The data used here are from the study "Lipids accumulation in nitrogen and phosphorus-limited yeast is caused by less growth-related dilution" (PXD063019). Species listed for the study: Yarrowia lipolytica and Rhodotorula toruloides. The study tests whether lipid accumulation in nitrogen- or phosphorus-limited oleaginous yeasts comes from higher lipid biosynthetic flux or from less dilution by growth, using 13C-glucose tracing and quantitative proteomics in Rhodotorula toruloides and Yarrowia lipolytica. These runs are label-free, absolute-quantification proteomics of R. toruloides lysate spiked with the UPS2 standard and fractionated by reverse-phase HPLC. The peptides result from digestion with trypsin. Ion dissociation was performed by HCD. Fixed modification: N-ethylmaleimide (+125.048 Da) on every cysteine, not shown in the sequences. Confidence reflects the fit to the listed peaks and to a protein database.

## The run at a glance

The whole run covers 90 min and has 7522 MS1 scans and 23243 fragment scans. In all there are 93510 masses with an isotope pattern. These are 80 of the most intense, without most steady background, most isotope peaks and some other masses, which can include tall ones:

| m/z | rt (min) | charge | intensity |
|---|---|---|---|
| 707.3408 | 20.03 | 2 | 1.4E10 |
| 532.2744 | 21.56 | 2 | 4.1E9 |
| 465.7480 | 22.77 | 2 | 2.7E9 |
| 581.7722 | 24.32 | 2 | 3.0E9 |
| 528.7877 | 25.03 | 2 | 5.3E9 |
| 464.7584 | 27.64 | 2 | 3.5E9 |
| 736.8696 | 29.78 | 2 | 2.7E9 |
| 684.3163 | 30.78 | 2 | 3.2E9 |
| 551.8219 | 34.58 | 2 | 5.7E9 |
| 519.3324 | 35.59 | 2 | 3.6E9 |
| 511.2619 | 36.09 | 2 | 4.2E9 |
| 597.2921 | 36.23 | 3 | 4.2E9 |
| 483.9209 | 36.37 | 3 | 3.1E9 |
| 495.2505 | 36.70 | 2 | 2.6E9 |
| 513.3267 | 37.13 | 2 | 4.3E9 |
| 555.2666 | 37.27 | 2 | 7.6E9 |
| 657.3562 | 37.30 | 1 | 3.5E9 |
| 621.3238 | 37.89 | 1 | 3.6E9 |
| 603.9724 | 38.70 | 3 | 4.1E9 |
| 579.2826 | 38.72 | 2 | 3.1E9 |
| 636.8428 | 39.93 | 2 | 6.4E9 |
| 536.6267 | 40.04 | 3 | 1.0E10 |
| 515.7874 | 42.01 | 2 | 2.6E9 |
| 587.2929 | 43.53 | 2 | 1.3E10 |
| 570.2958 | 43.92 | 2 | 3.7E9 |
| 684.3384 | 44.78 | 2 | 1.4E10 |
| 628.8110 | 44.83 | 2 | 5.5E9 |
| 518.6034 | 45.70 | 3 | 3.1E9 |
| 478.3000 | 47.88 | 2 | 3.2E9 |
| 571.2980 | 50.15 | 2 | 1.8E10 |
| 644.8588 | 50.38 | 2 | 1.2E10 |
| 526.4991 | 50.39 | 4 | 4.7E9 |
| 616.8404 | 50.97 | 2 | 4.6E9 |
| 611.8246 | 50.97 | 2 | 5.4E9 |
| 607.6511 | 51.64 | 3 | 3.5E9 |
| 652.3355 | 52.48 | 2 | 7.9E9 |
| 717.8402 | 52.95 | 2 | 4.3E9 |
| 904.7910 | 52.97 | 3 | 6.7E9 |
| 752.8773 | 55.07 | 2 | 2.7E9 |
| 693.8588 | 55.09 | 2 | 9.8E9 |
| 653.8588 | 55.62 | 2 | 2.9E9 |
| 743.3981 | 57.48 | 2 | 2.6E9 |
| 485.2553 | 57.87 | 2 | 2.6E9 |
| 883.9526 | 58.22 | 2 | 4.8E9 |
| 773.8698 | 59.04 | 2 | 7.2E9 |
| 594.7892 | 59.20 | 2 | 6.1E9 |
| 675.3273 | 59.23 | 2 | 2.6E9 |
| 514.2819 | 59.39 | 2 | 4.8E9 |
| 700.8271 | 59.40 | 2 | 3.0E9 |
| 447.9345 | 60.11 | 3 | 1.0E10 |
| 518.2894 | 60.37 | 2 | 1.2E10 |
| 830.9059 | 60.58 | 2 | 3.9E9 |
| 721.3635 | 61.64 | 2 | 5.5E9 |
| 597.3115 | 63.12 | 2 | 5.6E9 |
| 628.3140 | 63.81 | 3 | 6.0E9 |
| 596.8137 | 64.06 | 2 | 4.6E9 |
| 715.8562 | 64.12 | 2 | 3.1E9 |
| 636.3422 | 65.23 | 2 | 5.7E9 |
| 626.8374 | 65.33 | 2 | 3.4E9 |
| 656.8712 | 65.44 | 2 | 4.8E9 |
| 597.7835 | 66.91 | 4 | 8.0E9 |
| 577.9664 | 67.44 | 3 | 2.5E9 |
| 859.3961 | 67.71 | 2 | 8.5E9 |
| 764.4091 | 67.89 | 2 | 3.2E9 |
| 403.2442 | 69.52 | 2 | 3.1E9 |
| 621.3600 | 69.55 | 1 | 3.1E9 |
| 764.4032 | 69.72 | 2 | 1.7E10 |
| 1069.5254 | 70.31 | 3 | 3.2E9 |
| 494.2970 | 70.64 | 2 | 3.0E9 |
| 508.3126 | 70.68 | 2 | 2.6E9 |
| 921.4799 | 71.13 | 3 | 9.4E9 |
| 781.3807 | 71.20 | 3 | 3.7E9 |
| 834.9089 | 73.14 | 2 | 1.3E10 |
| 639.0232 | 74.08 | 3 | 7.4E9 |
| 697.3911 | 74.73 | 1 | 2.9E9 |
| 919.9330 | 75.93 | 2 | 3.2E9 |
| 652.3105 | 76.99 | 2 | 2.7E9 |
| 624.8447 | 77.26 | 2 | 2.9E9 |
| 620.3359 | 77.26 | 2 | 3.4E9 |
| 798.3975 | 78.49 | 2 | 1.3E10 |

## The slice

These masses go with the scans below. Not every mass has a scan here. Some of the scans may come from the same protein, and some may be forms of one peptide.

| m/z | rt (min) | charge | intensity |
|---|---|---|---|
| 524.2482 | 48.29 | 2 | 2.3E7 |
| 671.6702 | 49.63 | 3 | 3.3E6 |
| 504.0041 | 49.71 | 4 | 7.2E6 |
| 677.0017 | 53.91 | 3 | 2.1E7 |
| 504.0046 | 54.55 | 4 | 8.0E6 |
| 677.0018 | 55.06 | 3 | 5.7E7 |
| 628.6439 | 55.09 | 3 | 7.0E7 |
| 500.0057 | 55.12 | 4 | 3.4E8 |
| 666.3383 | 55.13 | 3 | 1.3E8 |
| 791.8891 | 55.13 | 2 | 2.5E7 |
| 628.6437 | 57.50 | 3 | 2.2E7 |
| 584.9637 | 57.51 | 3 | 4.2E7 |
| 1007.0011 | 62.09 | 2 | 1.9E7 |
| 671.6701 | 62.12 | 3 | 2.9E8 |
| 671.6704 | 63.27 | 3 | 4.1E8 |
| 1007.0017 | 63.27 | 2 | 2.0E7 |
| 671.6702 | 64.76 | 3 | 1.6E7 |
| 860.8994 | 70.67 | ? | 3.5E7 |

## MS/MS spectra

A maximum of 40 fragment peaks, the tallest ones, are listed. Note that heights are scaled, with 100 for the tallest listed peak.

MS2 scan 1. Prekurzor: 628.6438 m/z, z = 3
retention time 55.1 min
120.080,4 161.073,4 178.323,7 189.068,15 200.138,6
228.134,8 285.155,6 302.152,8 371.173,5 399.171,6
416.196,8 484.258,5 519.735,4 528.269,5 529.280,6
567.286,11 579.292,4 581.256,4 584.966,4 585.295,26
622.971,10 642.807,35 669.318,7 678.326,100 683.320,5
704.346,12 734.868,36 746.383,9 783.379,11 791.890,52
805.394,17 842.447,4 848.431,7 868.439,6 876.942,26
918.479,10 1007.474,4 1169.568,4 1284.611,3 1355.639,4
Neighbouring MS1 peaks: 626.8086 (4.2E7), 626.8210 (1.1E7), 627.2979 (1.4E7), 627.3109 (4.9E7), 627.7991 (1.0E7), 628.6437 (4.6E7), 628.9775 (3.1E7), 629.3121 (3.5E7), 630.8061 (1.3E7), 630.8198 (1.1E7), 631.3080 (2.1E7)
Peak identities: 567.286 [y5] | 704.346 [y6] | 805.394 [y7] | 918.479 [y8] | 528.269 [y9++] | 585.295 [y11++] | 1284.611 [y12] | 642.807 [y12++] | 1355.639 [y13] | 678.326 [y13++] | 734.868 [y14++] | 791.890 [y15++] | 848.431 [y16++] | 876.942 [y17++] | 584.966 [y17+++] | 189.068 [b2] | 302.152 [b3] | 416.196 [b4] | 529.280 [b5] | 669.318 [y13-H2O++] | 783.379 [y15-NH3++] | 399.171 [b4-NH3] | 161.073 [a2] | 622.971 [precursor-NH3+++] | 200.138 [int(LN-CO)] | 228.134 [int(LN)] | 285.155 [int(GLN)]
Best hit: MGLNLADGGHLTHGAYTR
Conf.: very strong, 99%
Could also be: none close
Protein: glycine hydroxymethyltransferase (FGENESH: predicted gene_10.321, A0A0K3CKY5)

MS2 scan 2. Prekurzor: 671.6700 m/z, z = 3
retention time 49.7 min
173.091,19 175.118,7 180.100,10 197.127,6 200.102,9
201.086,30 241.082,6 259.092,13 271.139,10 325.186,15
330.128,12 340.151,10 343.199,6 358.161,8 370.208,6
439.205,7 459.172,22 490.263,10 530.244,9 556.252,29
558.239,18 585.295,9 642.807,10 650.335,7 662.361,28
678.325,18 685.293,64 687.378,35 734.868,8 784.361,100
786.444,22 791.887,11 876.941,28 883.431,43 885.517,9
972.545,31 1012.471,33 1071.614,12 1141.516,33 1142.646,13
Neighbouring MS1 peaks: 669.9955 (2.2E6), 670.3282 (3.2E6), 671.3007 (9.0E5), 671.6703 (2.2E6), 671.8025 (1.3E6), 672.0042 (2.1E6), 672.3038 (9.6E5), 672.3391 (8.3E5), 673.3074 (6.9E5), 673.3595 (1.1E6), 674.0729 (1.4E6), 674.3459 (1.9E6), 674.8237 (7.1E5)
Against scan 1, the neutral mass is about 129.08 Da heavier. Recurring here: scan 1's y11++, y12++, y13++, y14++, y15++ and y17++.
Peak identities: 175.118 [y1] | 585.295 [y11++] | 642.807 [y12++] | 678.325 [y13++] | 734.868 [y14++] | 791.887 [y15++] | 876.941 [y17++] | 197.127 [b2-CH4SO] | 883.431 [b9-H2O] | 650.335 [precursor-CH4SO+++]
Best hit: IM(ox)GLNLADGGHLTHGAYTR
Conf.: strong, 90%
Could also be: none close
Protein: glycine hydroxymethyltransferase (FGENESH: predicted gene_10.321, A0A0K3CKY5)

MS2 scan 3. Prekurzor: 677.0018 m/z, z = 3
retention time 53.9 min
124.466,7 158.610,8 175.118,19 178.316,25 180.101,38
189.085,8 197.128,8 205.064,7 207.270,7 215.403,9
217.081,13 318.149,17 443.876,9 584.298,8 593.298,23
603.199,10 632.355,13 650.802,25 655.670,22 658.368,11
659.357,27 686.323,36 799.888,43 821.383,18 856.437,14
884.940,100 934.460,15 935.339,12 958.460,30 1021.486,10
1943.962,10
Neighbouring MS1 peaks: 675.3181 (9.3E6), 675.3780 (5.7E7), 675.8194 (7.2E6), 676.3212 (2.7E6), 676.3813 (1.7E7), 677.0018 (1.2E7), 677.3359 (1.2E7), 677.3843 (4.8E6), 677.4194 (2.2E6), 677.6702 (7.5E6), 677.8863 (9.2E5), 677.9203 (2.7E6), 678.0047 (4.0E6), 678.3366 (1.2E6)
Compared with scan 2, this peptide measures about 16.00 Da heavier. The peaks in common include scan 2's y1. Moved by the same mass, divided by the ion's charge: that scan's y11++ to 593.298, y12++ to 650.802, y13++ to 686.323, y15++ to 799.888, y17++ to 884.940.
Peak identities: 175.118 [y1] | 821.383 [y7] | 934.460 [y8] | 593.298 [y11++] | 650.802 [y12++] | 686.323 [y13++] | 799.888 [y15++] | 856.437 [y16++] | 884.940 [y17++] | 318.149 [b3] | 658.368 [b6] | 958.460 [b10] | 197.128 [b2-CH4SO] | 655.670 [precursor-CH4SO+++] | 205.064 [int(M(ox)G)]
Best hit: IM(ox)GLNLADGGHLTH(ox)GAYTR
Conf.: moderate, 65%
Could also be: none close
Protein: glycine hydroxymethyltransferase (FGENESH: predicted gene_10.321, A0A0K3CKY5), if the peptide is right

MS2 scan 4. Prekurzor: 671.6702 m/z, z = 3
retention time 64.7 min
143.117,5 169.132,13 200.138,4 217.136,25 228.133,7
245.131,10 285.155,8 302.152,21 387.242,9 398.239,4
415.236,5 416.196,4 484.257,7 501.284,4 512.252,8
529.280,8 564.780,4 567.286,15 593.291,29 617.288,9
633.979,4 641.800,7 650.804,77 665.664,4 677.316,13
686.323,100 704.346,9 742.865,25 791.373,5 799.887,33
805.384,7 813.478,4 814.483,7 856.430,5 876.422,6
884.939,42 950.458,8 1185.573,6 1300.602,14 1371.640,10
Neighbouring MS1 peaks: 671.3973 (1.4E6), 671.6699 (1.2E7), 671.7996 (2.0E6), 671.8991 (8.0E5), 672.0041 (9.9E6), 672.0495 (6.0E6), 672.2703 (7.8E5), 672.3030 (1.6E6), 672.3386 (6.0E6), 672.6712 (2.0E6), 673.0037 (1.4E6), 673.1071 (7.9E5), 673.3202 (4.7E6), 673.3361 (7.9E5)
Against scan 1, the neutral mass is about 129.08 Da heavier. Shared peaks include that scan's y5 and y6. Shifted by that mass, divided by the ion's charge: scan 1's y13++ to 742.865 (y14++ here), y15++ to 856.430 (y16++ here).
Peak identities: 567.286 [y5] | 704.346 [y6] | 564.780 [y10++] | 1185.573 [y11] | 593.291 [y11++] | 1300.602 [y12] | 650.804 [y12++] | 1371.640 [y13] | 686.323 [y13++] | 742.865 [y14++] | 799.887 [y15++] | 856.430 [y16++] | 884.939 [y17++] | 950.458 [y18++] | 633.979 [y18+++] | 245.131 [b2] | 302.152 [b3] | 415.236 [b4] | 529.280 [b5] | 641.800 [y12-H2O++] | 677.316 [y13-H2O++] | 791.373 [y15-NH3++] | 876.422 [y17-NH3++] | 512.252 [b5-NH3] | 217.136 [a2] | 387.242 [a4] | 501.284 [a5] | 665.664 [precursor-H2O+++] | 200.138 [int(LN-CO)] | 228.133 [int(LN)] | 285.155 [int(GLN)] | 398.239 [int(GLNL)] | 416.196 [int(MGLN)]
Best hit: IMGLNLADGGH(ox)LTHGAYTR
Conf.: moderate, 70%
Could also be: none close
Protein: glycine hydroxymethyltransferase (FGENESH: predicted gene_10.321, A0A0K3CKY5), if the peptide is right

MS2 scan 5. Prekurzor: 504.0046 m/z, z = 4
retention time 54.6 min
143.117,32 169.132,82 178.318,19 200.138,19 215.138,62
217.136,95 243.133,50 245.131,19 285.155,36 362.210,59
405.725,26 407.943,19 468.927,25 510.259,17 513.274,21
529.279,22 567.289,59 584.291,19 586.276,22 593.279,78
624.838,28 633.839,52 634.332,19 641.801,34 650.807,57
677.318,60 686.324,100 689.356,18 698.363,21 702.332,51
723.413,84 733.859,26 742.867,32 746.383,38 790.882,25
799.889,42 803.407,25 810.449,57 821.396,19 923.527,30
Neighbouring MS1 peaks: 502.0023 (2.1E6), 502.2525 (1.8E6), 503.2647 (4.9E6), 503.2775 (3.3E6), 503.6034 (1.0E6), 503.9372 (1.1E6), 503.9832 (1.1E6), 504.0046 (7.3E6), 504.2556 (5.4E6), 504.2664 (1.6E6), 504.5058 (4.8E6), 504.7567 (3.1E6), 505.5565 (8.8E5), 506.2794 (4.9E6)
Peak identities: 567.289 [y5] | 821.396 [y7] | 650.807 [y12++] | 686.324 [y13++] | 742.867 [y14++] | 799.889 [y15++] | 245.131 [b2] | 529.279 [b5] | 702.332 [y6-H2O] | 584.291 [y11-H2O++] | 641.801 [y12-H2O++] | 677.318 [y13-H2O++] | 733.859 [y14-H2O++] | 790.882 [y15-H2O++] | 217.136 [a2] | 215.138 [int(LT)] | 285.155 [int(GLN)]
Best hit: IMGLNLADGGHLTH(ox)GAYTR
Conf.: weak, 40%
Could also be: none close
Protein: glycine hydroxymethyltransferase (FGENESH: predicted gene_10.321, A0A0K3CKY5), if the peptide is right

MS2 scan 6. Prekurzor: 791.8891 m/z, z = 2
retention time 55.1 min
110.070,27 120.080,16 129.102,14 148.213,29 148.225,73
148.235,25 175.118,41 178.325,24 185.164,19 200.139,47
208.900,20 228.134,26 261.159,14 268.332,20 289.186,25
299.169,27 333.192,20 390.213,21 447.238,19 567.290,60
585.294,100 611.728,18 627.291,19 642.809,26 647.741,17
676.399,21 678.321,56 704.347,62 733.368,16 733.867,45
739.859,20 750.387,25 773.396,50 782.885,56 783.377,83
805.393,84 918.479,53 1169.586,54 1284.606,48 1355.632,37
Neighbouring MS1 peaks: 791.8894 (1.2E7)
Compared with scan 1, the neutral mass is about 301.15 Da lighter. The peaks in common include scan 1's y6, y7, y8, y11++, y12, y12++, y13 and y13++. Shifted by that mass: scan 1's b5 to 228.134 (b2 here).
Peak identities: 175.118 [y1] | 567.290 [y5] | 704.347 [y6] | 805.393 [y7] | 918.479 [y8] | 1169.586 [y11] | 585.294 [y11++] | 1284.606 [y12] | 642.809 [y12++] | 1355.632 [y13] | 678.321 [y13++] | 228.134 [b2] | 299.169 [b3] | 200.139 [a2] | 782.885 [precursor-H2O++] | 783.377 [precursor-NH3++] | 110.070 [imm H]
Best hit: NLADGGHLTHGAYTR
Conf.: very strong, 99%
Could also be: none close
Protein: glycine hydroxymethyltransferase (FGENESH: predicted gene_10.321, A0A0K3CKY5)

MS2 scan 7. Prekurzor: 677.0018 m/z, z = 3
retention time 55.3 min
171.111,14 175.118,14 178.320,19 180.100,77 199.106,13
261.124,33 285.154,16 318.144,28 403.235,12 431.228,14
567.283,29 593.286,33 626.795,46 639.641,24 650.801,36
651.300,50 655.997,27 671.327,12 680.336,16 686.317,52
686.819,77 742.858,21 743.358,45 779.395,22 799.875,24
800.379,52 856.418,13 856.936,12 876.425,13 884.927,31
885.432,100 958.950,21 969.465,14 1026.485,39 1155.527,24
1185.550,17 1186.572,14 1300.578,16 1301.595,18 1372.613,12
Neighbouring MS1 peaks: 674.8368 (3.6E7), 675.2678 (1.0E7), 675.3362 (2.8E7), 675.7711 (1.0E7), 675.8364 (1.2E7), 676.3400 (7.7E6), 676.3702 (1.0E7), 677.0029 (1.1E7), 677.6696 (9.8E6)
Peak identities: 175.118 [y1] | 567.283 [y5] | 1185.550 [y11] | 593.286 [y11++] | 1300.578 [y12] | 650.801 [y12++] | 686.317 [y13++] | 742.858 [y14++] | 799.875 [y15++] | 856.418 [y16++] | 884.927 [y17++] | 261.124 [b2] | 318.144 [b3] | 431.228 [b4] | 876.425 [y17-NH3++] | 403.235 [a4] | 671.327 [precursor-NH3+++] | 285.154 [int(GLN)] | 651.300 [y12++ iso1] | 686.819 [y13++ iso1]
Best hit: IM(ox)GLNLADGGHLTH(ox)GAYTR
Conf.: weak, 40%
Could also be: IM(ox)GLNLADGGH(ox)LTHGAYTR (very weak, 35%)
Localization is not certain.
Protein: glycine hydroxymethyltransferase (FGENESH: predicted gene_10.321, A0A0K3CKY5), if the peptide is right

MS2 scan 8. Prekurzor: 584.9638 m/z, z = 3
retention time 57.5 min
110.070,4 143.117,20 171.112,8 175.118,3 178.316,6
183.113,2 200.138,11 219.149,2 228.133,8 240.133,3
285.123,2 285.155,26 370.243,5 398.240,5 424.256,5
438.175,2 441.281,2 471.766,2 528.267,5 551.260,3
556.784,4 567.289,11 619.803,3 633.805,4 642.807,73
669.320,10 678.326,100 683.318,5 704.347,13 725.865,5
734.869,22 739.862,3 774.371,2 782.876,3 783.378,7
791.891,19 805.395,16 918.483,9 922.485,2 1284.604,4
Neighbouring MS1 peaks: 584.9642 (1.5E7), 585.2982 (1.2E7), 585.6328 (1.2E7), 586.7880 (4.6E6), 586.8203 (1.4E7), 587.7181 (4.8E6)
Against scan 1, this peptide measures about 131.04 Da lighter. The peaks in common include that scan's y7, y8, y9++, y12, y12++, y13++, y14++ and y15++. Shifted by that mass: that scan's b3 to 171.112 (b2 here), b4 to 285.155 (b3 here), b5 to 398.240 (b4 here).
Peak identities: 175.118 [y1] | 567.289 [y5] | 704.347 [y6] | 805.395 [y7] | 918.483 [y8] | 528.267 [y9++] | 556.784 [y10++] | 1284.604 [y12] | 642.807 [y12++] | 678.326 [y13++] | 734.869 [y14++] | 791.891 [y15++] | 171.112 [b2] | 285.155 [b3] | 398.240 [b4] | 633.805 [y12-H2O++] | 669.320 [y13-H2O++] | 725.865 [y14-H2O++] | 783.378 [y15-NH3++] | 143.117 [a2] | 370.243 [a4] | 200.138 [int(LN-CO)] | 228.133 [int(LN)] | 110.070 [imm H]
Best hit: GLNLADGGHLTHGAYTR
Conf.: very strong, 99%
Could also be: none close
Protein: glycine hydroxymethyltransferase (FGENESH: predicted gene_10.321, A0A0K3CKY5)

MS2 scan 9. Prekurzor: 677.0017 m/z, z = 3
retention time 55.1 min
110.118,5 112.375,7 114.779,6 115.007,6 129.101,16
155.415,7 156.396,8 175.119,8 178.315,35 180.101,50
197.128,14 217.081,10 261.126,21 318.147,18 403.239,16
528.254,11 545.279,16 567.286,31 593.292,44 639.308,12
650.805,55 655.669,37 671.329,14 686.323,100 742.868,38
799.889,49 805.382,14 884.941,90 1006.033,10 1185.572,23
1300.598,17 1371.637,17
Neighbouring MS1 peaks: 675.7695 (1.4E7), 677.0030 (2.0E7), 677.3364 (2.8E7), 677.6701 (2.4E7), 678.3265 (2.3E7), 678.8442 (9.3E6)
Against scan 2, the neutral mass is about 16.00 Da heavier. Recurring here: that scan's y1. Moved by the same mass, divided by the ion's charge: that scan's y11++ to 593.292, y12++ to 650.805, y13++ to 686.323, y14++ to 742.868, y15++ to 799.889.
Peak identities: 175.119 [y1] | 567.286 [y5] | 805.382 [y7] | 1185.572 [y11] | 593.292 [y11++] | 1300.598 [y12] | 650.805 [y12++] | 1371.637 [y13] | 686.323 [y13++] | 742.868 [y14++] | 799.889 [y15++] | 884.941 [y17++] | 639.308 [y18+++] | 261.126 [b2] | 318.147 [b3] | 545.279 [b5] | 197.128 [b2-CH4SO] | 528.254 [b5-NH3] | 655.669 [precursor-CH4SO+++] | 671.329 [precursor-NH3+++]
Best hit: IM(ox)GLNLADGGH(ox)LTHGAYTR
Conf.: moderate, 65%
Could also be: IM(ox)GLNLADGGHLTH(ox)GAYTR (very weak, 5%)
Localization is not certain.
Protein: glycine hydroxymethyltransferase (FGENESH: predicted gene_10.321, A0A0K3CKY5), if the peptide is right

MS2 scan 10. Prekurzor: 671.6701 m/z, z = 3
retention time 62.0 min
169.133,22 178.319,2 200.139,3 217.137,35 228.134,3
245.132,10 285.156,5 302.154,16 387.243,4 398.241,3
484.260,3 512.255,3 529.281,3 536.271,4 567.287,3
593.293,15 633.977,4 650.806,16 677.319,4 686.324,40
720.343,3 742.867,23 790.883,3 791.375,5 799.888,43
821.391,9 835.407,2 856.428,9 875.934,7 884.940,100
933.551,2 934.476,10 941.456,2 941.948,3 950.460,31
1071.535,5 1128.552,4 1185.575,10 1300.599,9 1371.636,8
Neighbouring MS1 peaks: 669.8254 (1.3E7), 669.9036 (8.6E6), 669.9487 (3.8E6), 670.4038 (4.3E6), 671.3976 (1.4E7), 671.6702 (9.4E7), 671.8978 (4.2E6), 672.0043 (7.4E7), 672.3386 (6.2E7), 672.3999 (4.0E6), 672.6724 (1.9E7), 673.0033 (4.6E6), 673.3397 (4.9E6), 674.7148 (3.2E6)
Against scan 1, the neutral mass is about 129.08 Da heavier. Shared peaks include scan 1's y5. Moved by the same mass, divided by the ion's charge: that scan's y7 to 934.476 (y8 here), y13++ to 742.867 (y14++ here), y15++ to 856.428 (y16++ here).
Peak identities: 567.287 [y5] | 720.343 [y6] | 821.391 [y7] | 934.476 [y8] | 1071.535 [y9] | 536.271 [y9++] | 1128.552 [y10] | 1185.575 [y11] | 593.293 [y11++] | 1300.599 [y12] | 650.806 [y12++] | 1371.636 [y13] | 686.324 [y13++] | 742.867 [y14++] | 799.888 [y15++] | 856.428 [y16++] | 884.940 [y17++] | 950.460 [y18++] | 633.977 [y18+++] | 245.132 [b2] | 302.154 [b3] | 529.281 [b5] | 677.319 [y13-H2O++] | 790.883 [y15-H2O++] | 791.375 [y15-NH3++] | 875.934 [y17-H2O++] | 941.456 [y18-H2O++] | 941.948 [y18-NH3++] | 512.255 [b5-NH3] | 217.137 [a2] | 200.139 [int(LN-CO)] | 228.134 [int(LN)] | 285.156 [int(GLN)] | 398.241 [int(GLNL)]
Best hit: IMGLNLADGGHLTH(ox)GAYTR
Conf.: strong, 90%
Could also be: none close
Protein: glycine hydroxymethyltransferase (FGENESH: predicted gene_10.321, A0A0K3CKY5)

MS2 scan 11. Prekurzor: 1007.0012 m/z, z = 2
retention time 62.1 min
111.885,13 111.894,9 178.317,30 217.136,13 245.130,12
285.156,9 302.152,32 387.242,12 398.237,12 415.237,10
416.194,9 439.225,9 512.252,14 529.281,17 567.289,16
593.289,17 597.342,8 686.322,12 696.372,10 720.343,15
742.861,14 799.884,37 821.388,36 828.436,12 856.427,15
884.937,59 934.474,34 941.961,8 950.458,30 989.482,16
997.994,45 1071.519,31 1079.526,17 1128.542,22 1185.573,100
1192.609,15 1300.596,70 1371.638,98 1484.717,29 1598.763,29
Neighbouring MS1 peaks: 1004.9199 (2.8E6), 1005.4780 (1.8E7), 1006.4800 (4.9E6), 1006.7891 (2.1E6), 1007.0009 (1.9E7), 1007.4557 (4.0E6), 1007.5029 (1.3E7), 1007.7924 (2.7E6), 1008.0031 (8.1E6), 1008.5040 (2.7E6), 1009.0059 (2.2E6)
Same neutral mass as scan 10, at another charge and at about the same time. Shared peaks include scan 10's y12, y13, y13++, y14++, y15++, y16++, y17++ and y18++.
Peak identities: 439.225 [y3] | 567.289 [y5] | 720.343 [y6] | 821.388 [y7] | 934.474 [y8] | 1071.519 [y9] | 1128.542 [y10] | 1185.573 [y11] | 593.289 [y11++] | 1300.596 [y12] | 1371.638 [y13] | 686.322 [y13++] | 1484.717 [y14] | 742.861 [y14++] | 1598.763 [y15] | 799.884 [y15++] | 856.427 [y16++] | 884.937 [y17++] | 950.458 [y18++] | 245.130 [b2] | 302.152 [b3] | 415.237 [b4] | 529.281 [b5] | 828.436 [b8] | 1079.526 [b11] | 1192.609 [b12] | 512.252 [b5-NH3] | 696.372 [b7-NH3] | 217.136 [a2] | 387.242 [a4] | 997.994 [precursor-H2O++] | 285.156 [int(GLN)] | 398.237 [int(GLNL)] | 416.194 [int(MGLN)]
Best hit: IMGLNLADGGHLTH(ox)GAYTR
Conf.: strong, 90%
Could also be: none close
Protein: glycine hydroxymethyltransferase (FGENESH: predicted gene_10.321, A0A0K3CKY5)

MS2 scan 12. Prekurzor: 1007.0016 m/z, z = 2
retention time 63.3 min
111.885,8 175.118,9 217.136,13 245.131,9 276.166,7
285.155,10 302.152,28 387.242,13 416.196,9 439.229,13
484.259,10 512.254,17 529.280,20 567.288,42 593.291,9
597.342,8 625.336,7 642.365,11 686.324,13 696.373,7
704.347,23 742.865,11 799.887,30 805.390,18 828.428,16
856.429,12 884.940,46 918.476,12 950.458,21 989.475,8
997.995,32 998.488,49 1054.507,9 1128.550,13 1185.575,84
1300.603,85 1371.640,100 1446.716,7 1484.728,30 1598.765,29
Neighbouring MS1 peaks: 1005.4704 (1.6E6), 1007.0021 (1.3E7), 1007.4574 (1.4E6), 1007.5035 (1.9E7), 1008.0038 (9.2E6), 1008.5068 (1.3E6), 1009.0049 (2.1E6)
The same neutral mass as scan 10, at another charge. A modification may sit on another residue here, which would move the fragments between the two sites. Shared peaks include scan 10's y12, y13, y13++, y14++, y15++, y16++, y17++ and y18++.
Peak identities: 175.118 [y1] | 276.166 [y2] | 439.229 [y3] | 567.288 [y5] | 704.347 [y6] | 805.390 [y7] | 918.476 [y8] | 1128.550 [y10] | 1185.575 [y11] | 593.291 [y11++] | 1300.603 [y12] | 1371.640 [y13] | 686.324 [y13++] | 1484.728 [y14] | 742.865 [y14++] | 1598.765 [y15] | 799.887 [y15++] | 856.429 [y16++] | 884.940 [y17++] | 950.458 [y18++] | 245.131 [b2] | 302.152 [b3] | 529.280 [b5] | 642.365 [b6] | 828.428 [b8] | 1446.716 [b14] | 1054.507 [y9-NH3] | 512.254 [b5-NH3] | 625.336 [b6-NH3] | 696.373 [b7-NH3] | 217.136 [a2] | 997.995 [precursor-H2O++] | 998.488 [precursor-NH3++] | 285.155 [int(GLN)] | 416.196 [int(MGLN)]
Best hit: IMGLNLADGGH(ox)LTHGAYTR
Conf.: very strong, 99%
Could also be: none close
Protein: glycine hydroxymethyltransferase (FGENESH: predicted gene_10.321, A0A0K3CKY5)

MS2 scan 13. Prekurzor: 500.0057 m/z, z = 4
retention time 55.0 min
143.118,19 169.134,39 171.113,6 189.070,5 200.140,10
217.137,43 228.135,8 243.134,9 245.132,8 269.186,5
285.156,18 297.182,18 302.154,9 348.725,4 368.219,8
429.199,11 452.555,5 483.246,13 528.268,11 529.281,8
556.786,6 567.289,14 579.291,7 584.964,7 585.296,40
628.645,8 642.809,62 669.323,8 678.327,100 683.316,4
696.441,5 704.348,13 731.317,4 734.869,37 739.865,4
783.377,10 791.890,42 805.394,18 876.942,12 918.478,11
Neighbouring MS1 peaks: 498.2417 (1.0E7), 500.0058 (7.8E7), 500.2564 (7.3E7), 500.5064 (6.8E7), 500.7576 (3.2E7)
Against scan 11, the neutral mass is about 15.99 Da lighter. The peaks in common include that scan's b2, b3, b5 and y5. Moved by the same mass, divided by the ion's charge: scan 11's y6 to 704.348, y7 to 805.394, y8 to 918.478, y11++ to 585.296, y13++ to 678.327.
Peak identities: 567.289 [y5] | 704.348 [y6] | 805.394 [y7] | 918.478 [y8] | 528.268 [y9++] | 556.786 [y10++] | 585.296 [y11++] | 642.809 [y12++] | 678.327 [y13++] | 452.555 [y13+++] | 734.869 [y14++] | 791.890 [y15++] | 876.942 [y17++] | 584.964 [y17+++] | 628.645 [y18+++] | 245.132 [b2] | 302.154 [b3] | 529.281 [b5] | 669.323 [y13-H2O++] | 783.377 [y15-NH3++] | 217.137 [a2] | 143.118 [int(GL-CO)] | 171.113 [int(GL)] | 189.070 [int(MG)] | 200.140 [int(LN-CO)] | 228.135 [int(LN)] | 285.156 [int(GLN)]
Best hit: IMGLNLADGGHLTHGAYTR
Conf.: very strong, 99%
Could also be: none close
Protein: glycine hydroxymethyltransferase (FGENESH: predicted gene_10.321, A0A0K3CKY5)

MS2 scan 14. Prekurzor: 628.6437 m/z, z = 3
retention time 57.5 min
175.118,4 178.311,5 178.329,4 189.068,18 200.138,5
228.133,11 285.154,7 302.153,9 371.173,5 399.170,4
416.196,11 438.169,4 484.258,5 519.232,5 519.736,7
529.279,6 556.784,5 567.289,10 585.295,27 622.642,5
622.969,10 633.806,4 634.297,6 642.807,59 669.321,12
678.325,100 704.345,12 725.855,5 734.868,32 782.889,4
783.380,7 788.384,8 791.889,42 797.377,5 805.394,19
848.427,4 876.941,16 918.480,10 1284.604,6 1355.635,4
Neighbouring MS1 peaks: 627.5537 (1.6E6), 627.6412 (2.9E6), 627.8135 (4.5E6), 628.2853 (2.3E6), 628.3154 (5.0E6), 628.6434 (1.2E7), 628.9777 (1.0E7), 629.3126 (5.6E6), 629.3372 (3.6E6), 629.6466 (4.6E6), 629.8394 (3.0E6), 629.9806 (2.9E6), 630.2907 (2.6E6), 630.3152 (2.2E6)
Same precursor as scan 1, but 2 min later. Shared peaks include that scan's y12, y12++, y13, y13++, y14++, y15++, y16++ and y17++.
Peak identities: 175.118 [y1] | 567.289 [y5] | 704.345 [y6] | 805.394 [y7] | 918.480 [y8] | 556.784 [y10++] | 585.295 [y11++] | 1284.604 [y12] | 642.807 [y12++] | 1355.635 [y13] | 678.325 [y13++] | 734.868 [y14++] | 791.889 [y15++] | 848.427 [y16++] | 876.941 [y17++] | 189.068 [b2] | 302.153 [b3] | 416.196 [b4] | 529.279 [b5] | 633.806 [y12-H2O++] | 634.297 [y12-NH3++] | 669.321 [y13-H2O++] | 725.855 [y14-H2O++] | 782.889 [y15-H2O++] | 783.380 [y15-NH3++] | 399.170 [b4-NH3] | 622.642 [precursor-H2O+++] | 622.969 [precursor-NH3+++] | 200.138 [int(LN-CO)] | 228.133 [int(LN)] | 285.154 [int(GLN)]
Best hit: MGLNLADGGHLTHGAYTR
Conf.: very strong, 99%
Could also be: none close
Protein: glycine hydroxymethyltransferase (FGENESH: predicted gene_10.321, A0A0K3CKY5)

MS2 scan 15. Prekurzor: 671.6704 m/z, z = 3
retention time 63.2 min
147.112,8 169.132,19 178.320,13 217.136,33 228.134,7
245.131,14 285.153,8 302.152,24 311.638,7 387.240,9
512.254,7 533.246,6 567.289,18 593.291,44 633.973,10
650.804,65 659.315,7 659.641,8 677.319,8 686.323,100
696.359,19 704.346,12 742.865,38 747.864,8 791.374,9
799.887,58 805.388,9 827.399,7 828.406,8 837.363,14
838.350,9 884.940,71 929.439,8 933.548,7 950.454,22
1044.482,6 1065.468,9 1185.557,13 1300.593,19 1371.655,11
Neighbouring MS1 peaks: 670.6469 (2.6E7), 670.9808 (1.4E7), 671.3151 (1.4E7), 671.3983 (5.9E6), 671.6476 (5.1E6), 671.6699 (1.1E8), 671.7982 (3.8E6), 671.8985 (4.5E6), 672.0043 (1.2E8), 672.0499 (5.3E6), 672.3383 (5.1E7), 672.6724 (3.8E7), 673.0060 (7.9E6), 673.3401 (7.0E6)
Same neutral mass as scan 12, at another charge and at about the same time. The peaks in common include scan 12's y7, y11++, y12, y13++, y14++, y15++, y17++ and y18++.
Peak identities: 567.289 [y5] | 704.346 [y6] | 805.388 [y7] | 593.291 [y11++] | 1300.593 [y12] | 650.804 [y12++] | 686.323 [y13++] | 742.865 [y14++] | 799.887 [y15++] | 884.940 [y17++] | 950.454 [y18++] | 633.973 [y18+++] | 245.131 [b2] | 302.152 [b3] | 677.319 [y13-H2O++] | 791.374 [y15-NH3++] | 512.254 [b5-NH3] | 217.136 [a2] | 228.134 [int(LN)] | 285.153 [int(GLN)]
Best hit: IMGLNLADGGH(ox)LTHGAYTR
Conf.: moderate, 70%
Could also be: none close
Protein: glycine hydroxymethyltransferase (FGENESH: predicted gene_10.321, A0A0K3CKY5), if the peptide is right

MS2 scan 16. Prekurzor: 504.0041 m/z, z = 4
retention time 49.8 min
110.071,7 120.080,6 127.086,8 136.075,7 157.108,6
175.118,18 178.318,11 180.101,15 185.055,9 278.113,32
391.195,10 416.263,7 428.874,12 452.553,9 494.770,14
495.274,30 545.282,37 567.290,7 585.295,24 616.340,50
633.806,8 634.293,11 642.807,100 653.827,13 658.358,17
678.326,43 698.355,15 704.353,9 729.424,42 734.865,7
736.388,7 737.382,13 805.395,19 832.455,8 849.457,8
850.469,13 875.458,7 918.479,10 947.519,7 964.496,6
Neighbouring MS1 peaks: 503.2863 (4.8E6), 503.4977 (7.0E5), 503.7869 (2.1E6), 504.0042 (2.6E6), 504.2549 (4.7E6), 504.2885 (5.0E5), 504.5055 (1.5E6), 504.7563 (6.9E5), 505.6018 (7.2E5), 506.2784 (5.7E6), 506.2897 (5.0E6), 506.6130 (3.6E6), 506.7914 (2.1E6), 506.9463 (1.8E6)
Same neutral mass as scan 2, at another charge and at about the same time. Shared peaks include scan 2's y1, y11++, y12++, y13++ and y14++.
Peak identities: 175.118 [y1] | 567.290 [y5] | 704.353 [y6] | 805.395 [y7] | 918.479 [y8] | 585.295 [y11++] | 642.807 [y12++] | 428.874 [y12+++] | 678.326 [y13++] | 452.553 [y13+++] | 734.865 [y14++] | 658.358 [b6] | 157.108 [y1-H2O] | 633.806 [y12-H2O++] | 634.293 [y12-NH3++] | 110.071 [imm H] | 136.075 [imm Y]
Best hit: IM(ox)GLNLADGGHLTHGAYTR
Conf.: very strong, 99%
Could also be: none close
Protein: glycine hydroxymethyltransferase (FGENESH: predicted gene_10.321, A0A0K3CKY5)

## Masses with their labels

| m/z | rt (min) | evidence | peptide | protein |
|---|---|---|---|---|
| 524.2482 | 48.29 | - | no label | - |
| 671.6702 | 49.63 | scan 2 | IM(ox)GLNLADGGHLTHGAYTR | glycine hydroxymethyltransferase (A0A0K3CKY5) |
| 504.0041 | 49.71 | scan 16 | IM(ox)GLNLADGGHLTHGAYTR | glycine hydroxymethyltransferase (A0A0K3CKY5) |
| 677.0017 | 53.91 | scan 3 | IM(ox)GLNLADGGHLTH(ox)GAYTR (uncertain) | glycine hydroxymethyltransferase (A0A0K3CKY5), if the peptide is right |
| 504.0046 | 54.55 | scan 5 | IMGLNLADGGHLTH(ox)GAYTR (only a guess) | glycine hydroxymethyltransferase (A0A0K3CKY5), if the peptide is right |
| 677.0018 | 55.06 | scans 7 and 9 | IM(ox)GLNLADGGH(ox)LTHGAYTR (uncertain) | glycine hydroxymethyltransferase (A0A0K3CKY5), if the peptide is right |
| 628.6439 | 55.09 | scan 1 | MGLNLADGGHLTHGAYTR | glycine hydroxymethyltransferase (A0A0K3CKY5) |
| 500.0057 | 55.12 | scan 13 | IMGLNLADGGHLTHGAYTR | glycine hydroxymethyltransferase (A0A0K3CKY5) |
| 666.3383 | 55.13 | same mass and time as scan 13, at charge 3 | IMGLNLADGGHLTHGAYTR | glycine hydroxymethyltransferase (A0A0K3CKY5) |
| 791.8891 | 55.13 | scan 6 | NLADGGHLTHGAYTR | glycine hydroxymethyltransferase (A0A0K3CKY5) |
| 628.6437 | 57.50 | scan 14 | MGLNLADGGHLTHGAYTR | glycine hydroxymethyltransferase (A0A0K3CKY5) |
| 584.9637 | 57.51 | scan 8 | GLNLADGGHLTHGAYTR | glycine hydroxymethyltransferase (A0A0K3CKY5) |
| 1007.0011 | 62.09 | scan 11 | IMGLNLADGGHLTH(ox)GAYTR | glycine hydroxymethyltransferase (A0A0K3CKY5) |
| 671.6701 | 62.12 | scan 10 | IMGLNLADGGHLTH(ox)GAYTR | glycine hydroxymethyltransferase (A0A0K3CKY5) |
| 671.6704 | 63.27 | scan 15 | IMGLNLADGGH(ox)LTHGAYTR (uncertain) | glycine hydroxymethyltransferase (A0A0K3CKY5), if the peptide is right |
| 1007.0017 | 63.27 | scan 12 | IMGLNLADGGH(ox)LTHGAYTR | glycine hydroxymethyltransferase (A0A0K3CKY5) |
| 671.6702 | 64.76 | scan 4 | IMGLNLADGGH(ox)LTHGAYTR (uncertain) | glycine hydroxymethyltransferase (A0A0K3CKY5), if the peptide is right |
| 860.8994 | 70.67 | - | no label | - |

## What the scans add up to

- Scans 1, 2, 6, 8, 10, 11, 12, 13, 14 and 16: 4 peptides of glycine hydroxymethyltransferase (FGENESH: predicted gene_10.321, A0A0K3CKY5). These scans cover residues 130-148 of its 471 residues. Scans 3, 4, 5, 7, 9 and 15 may belong here too.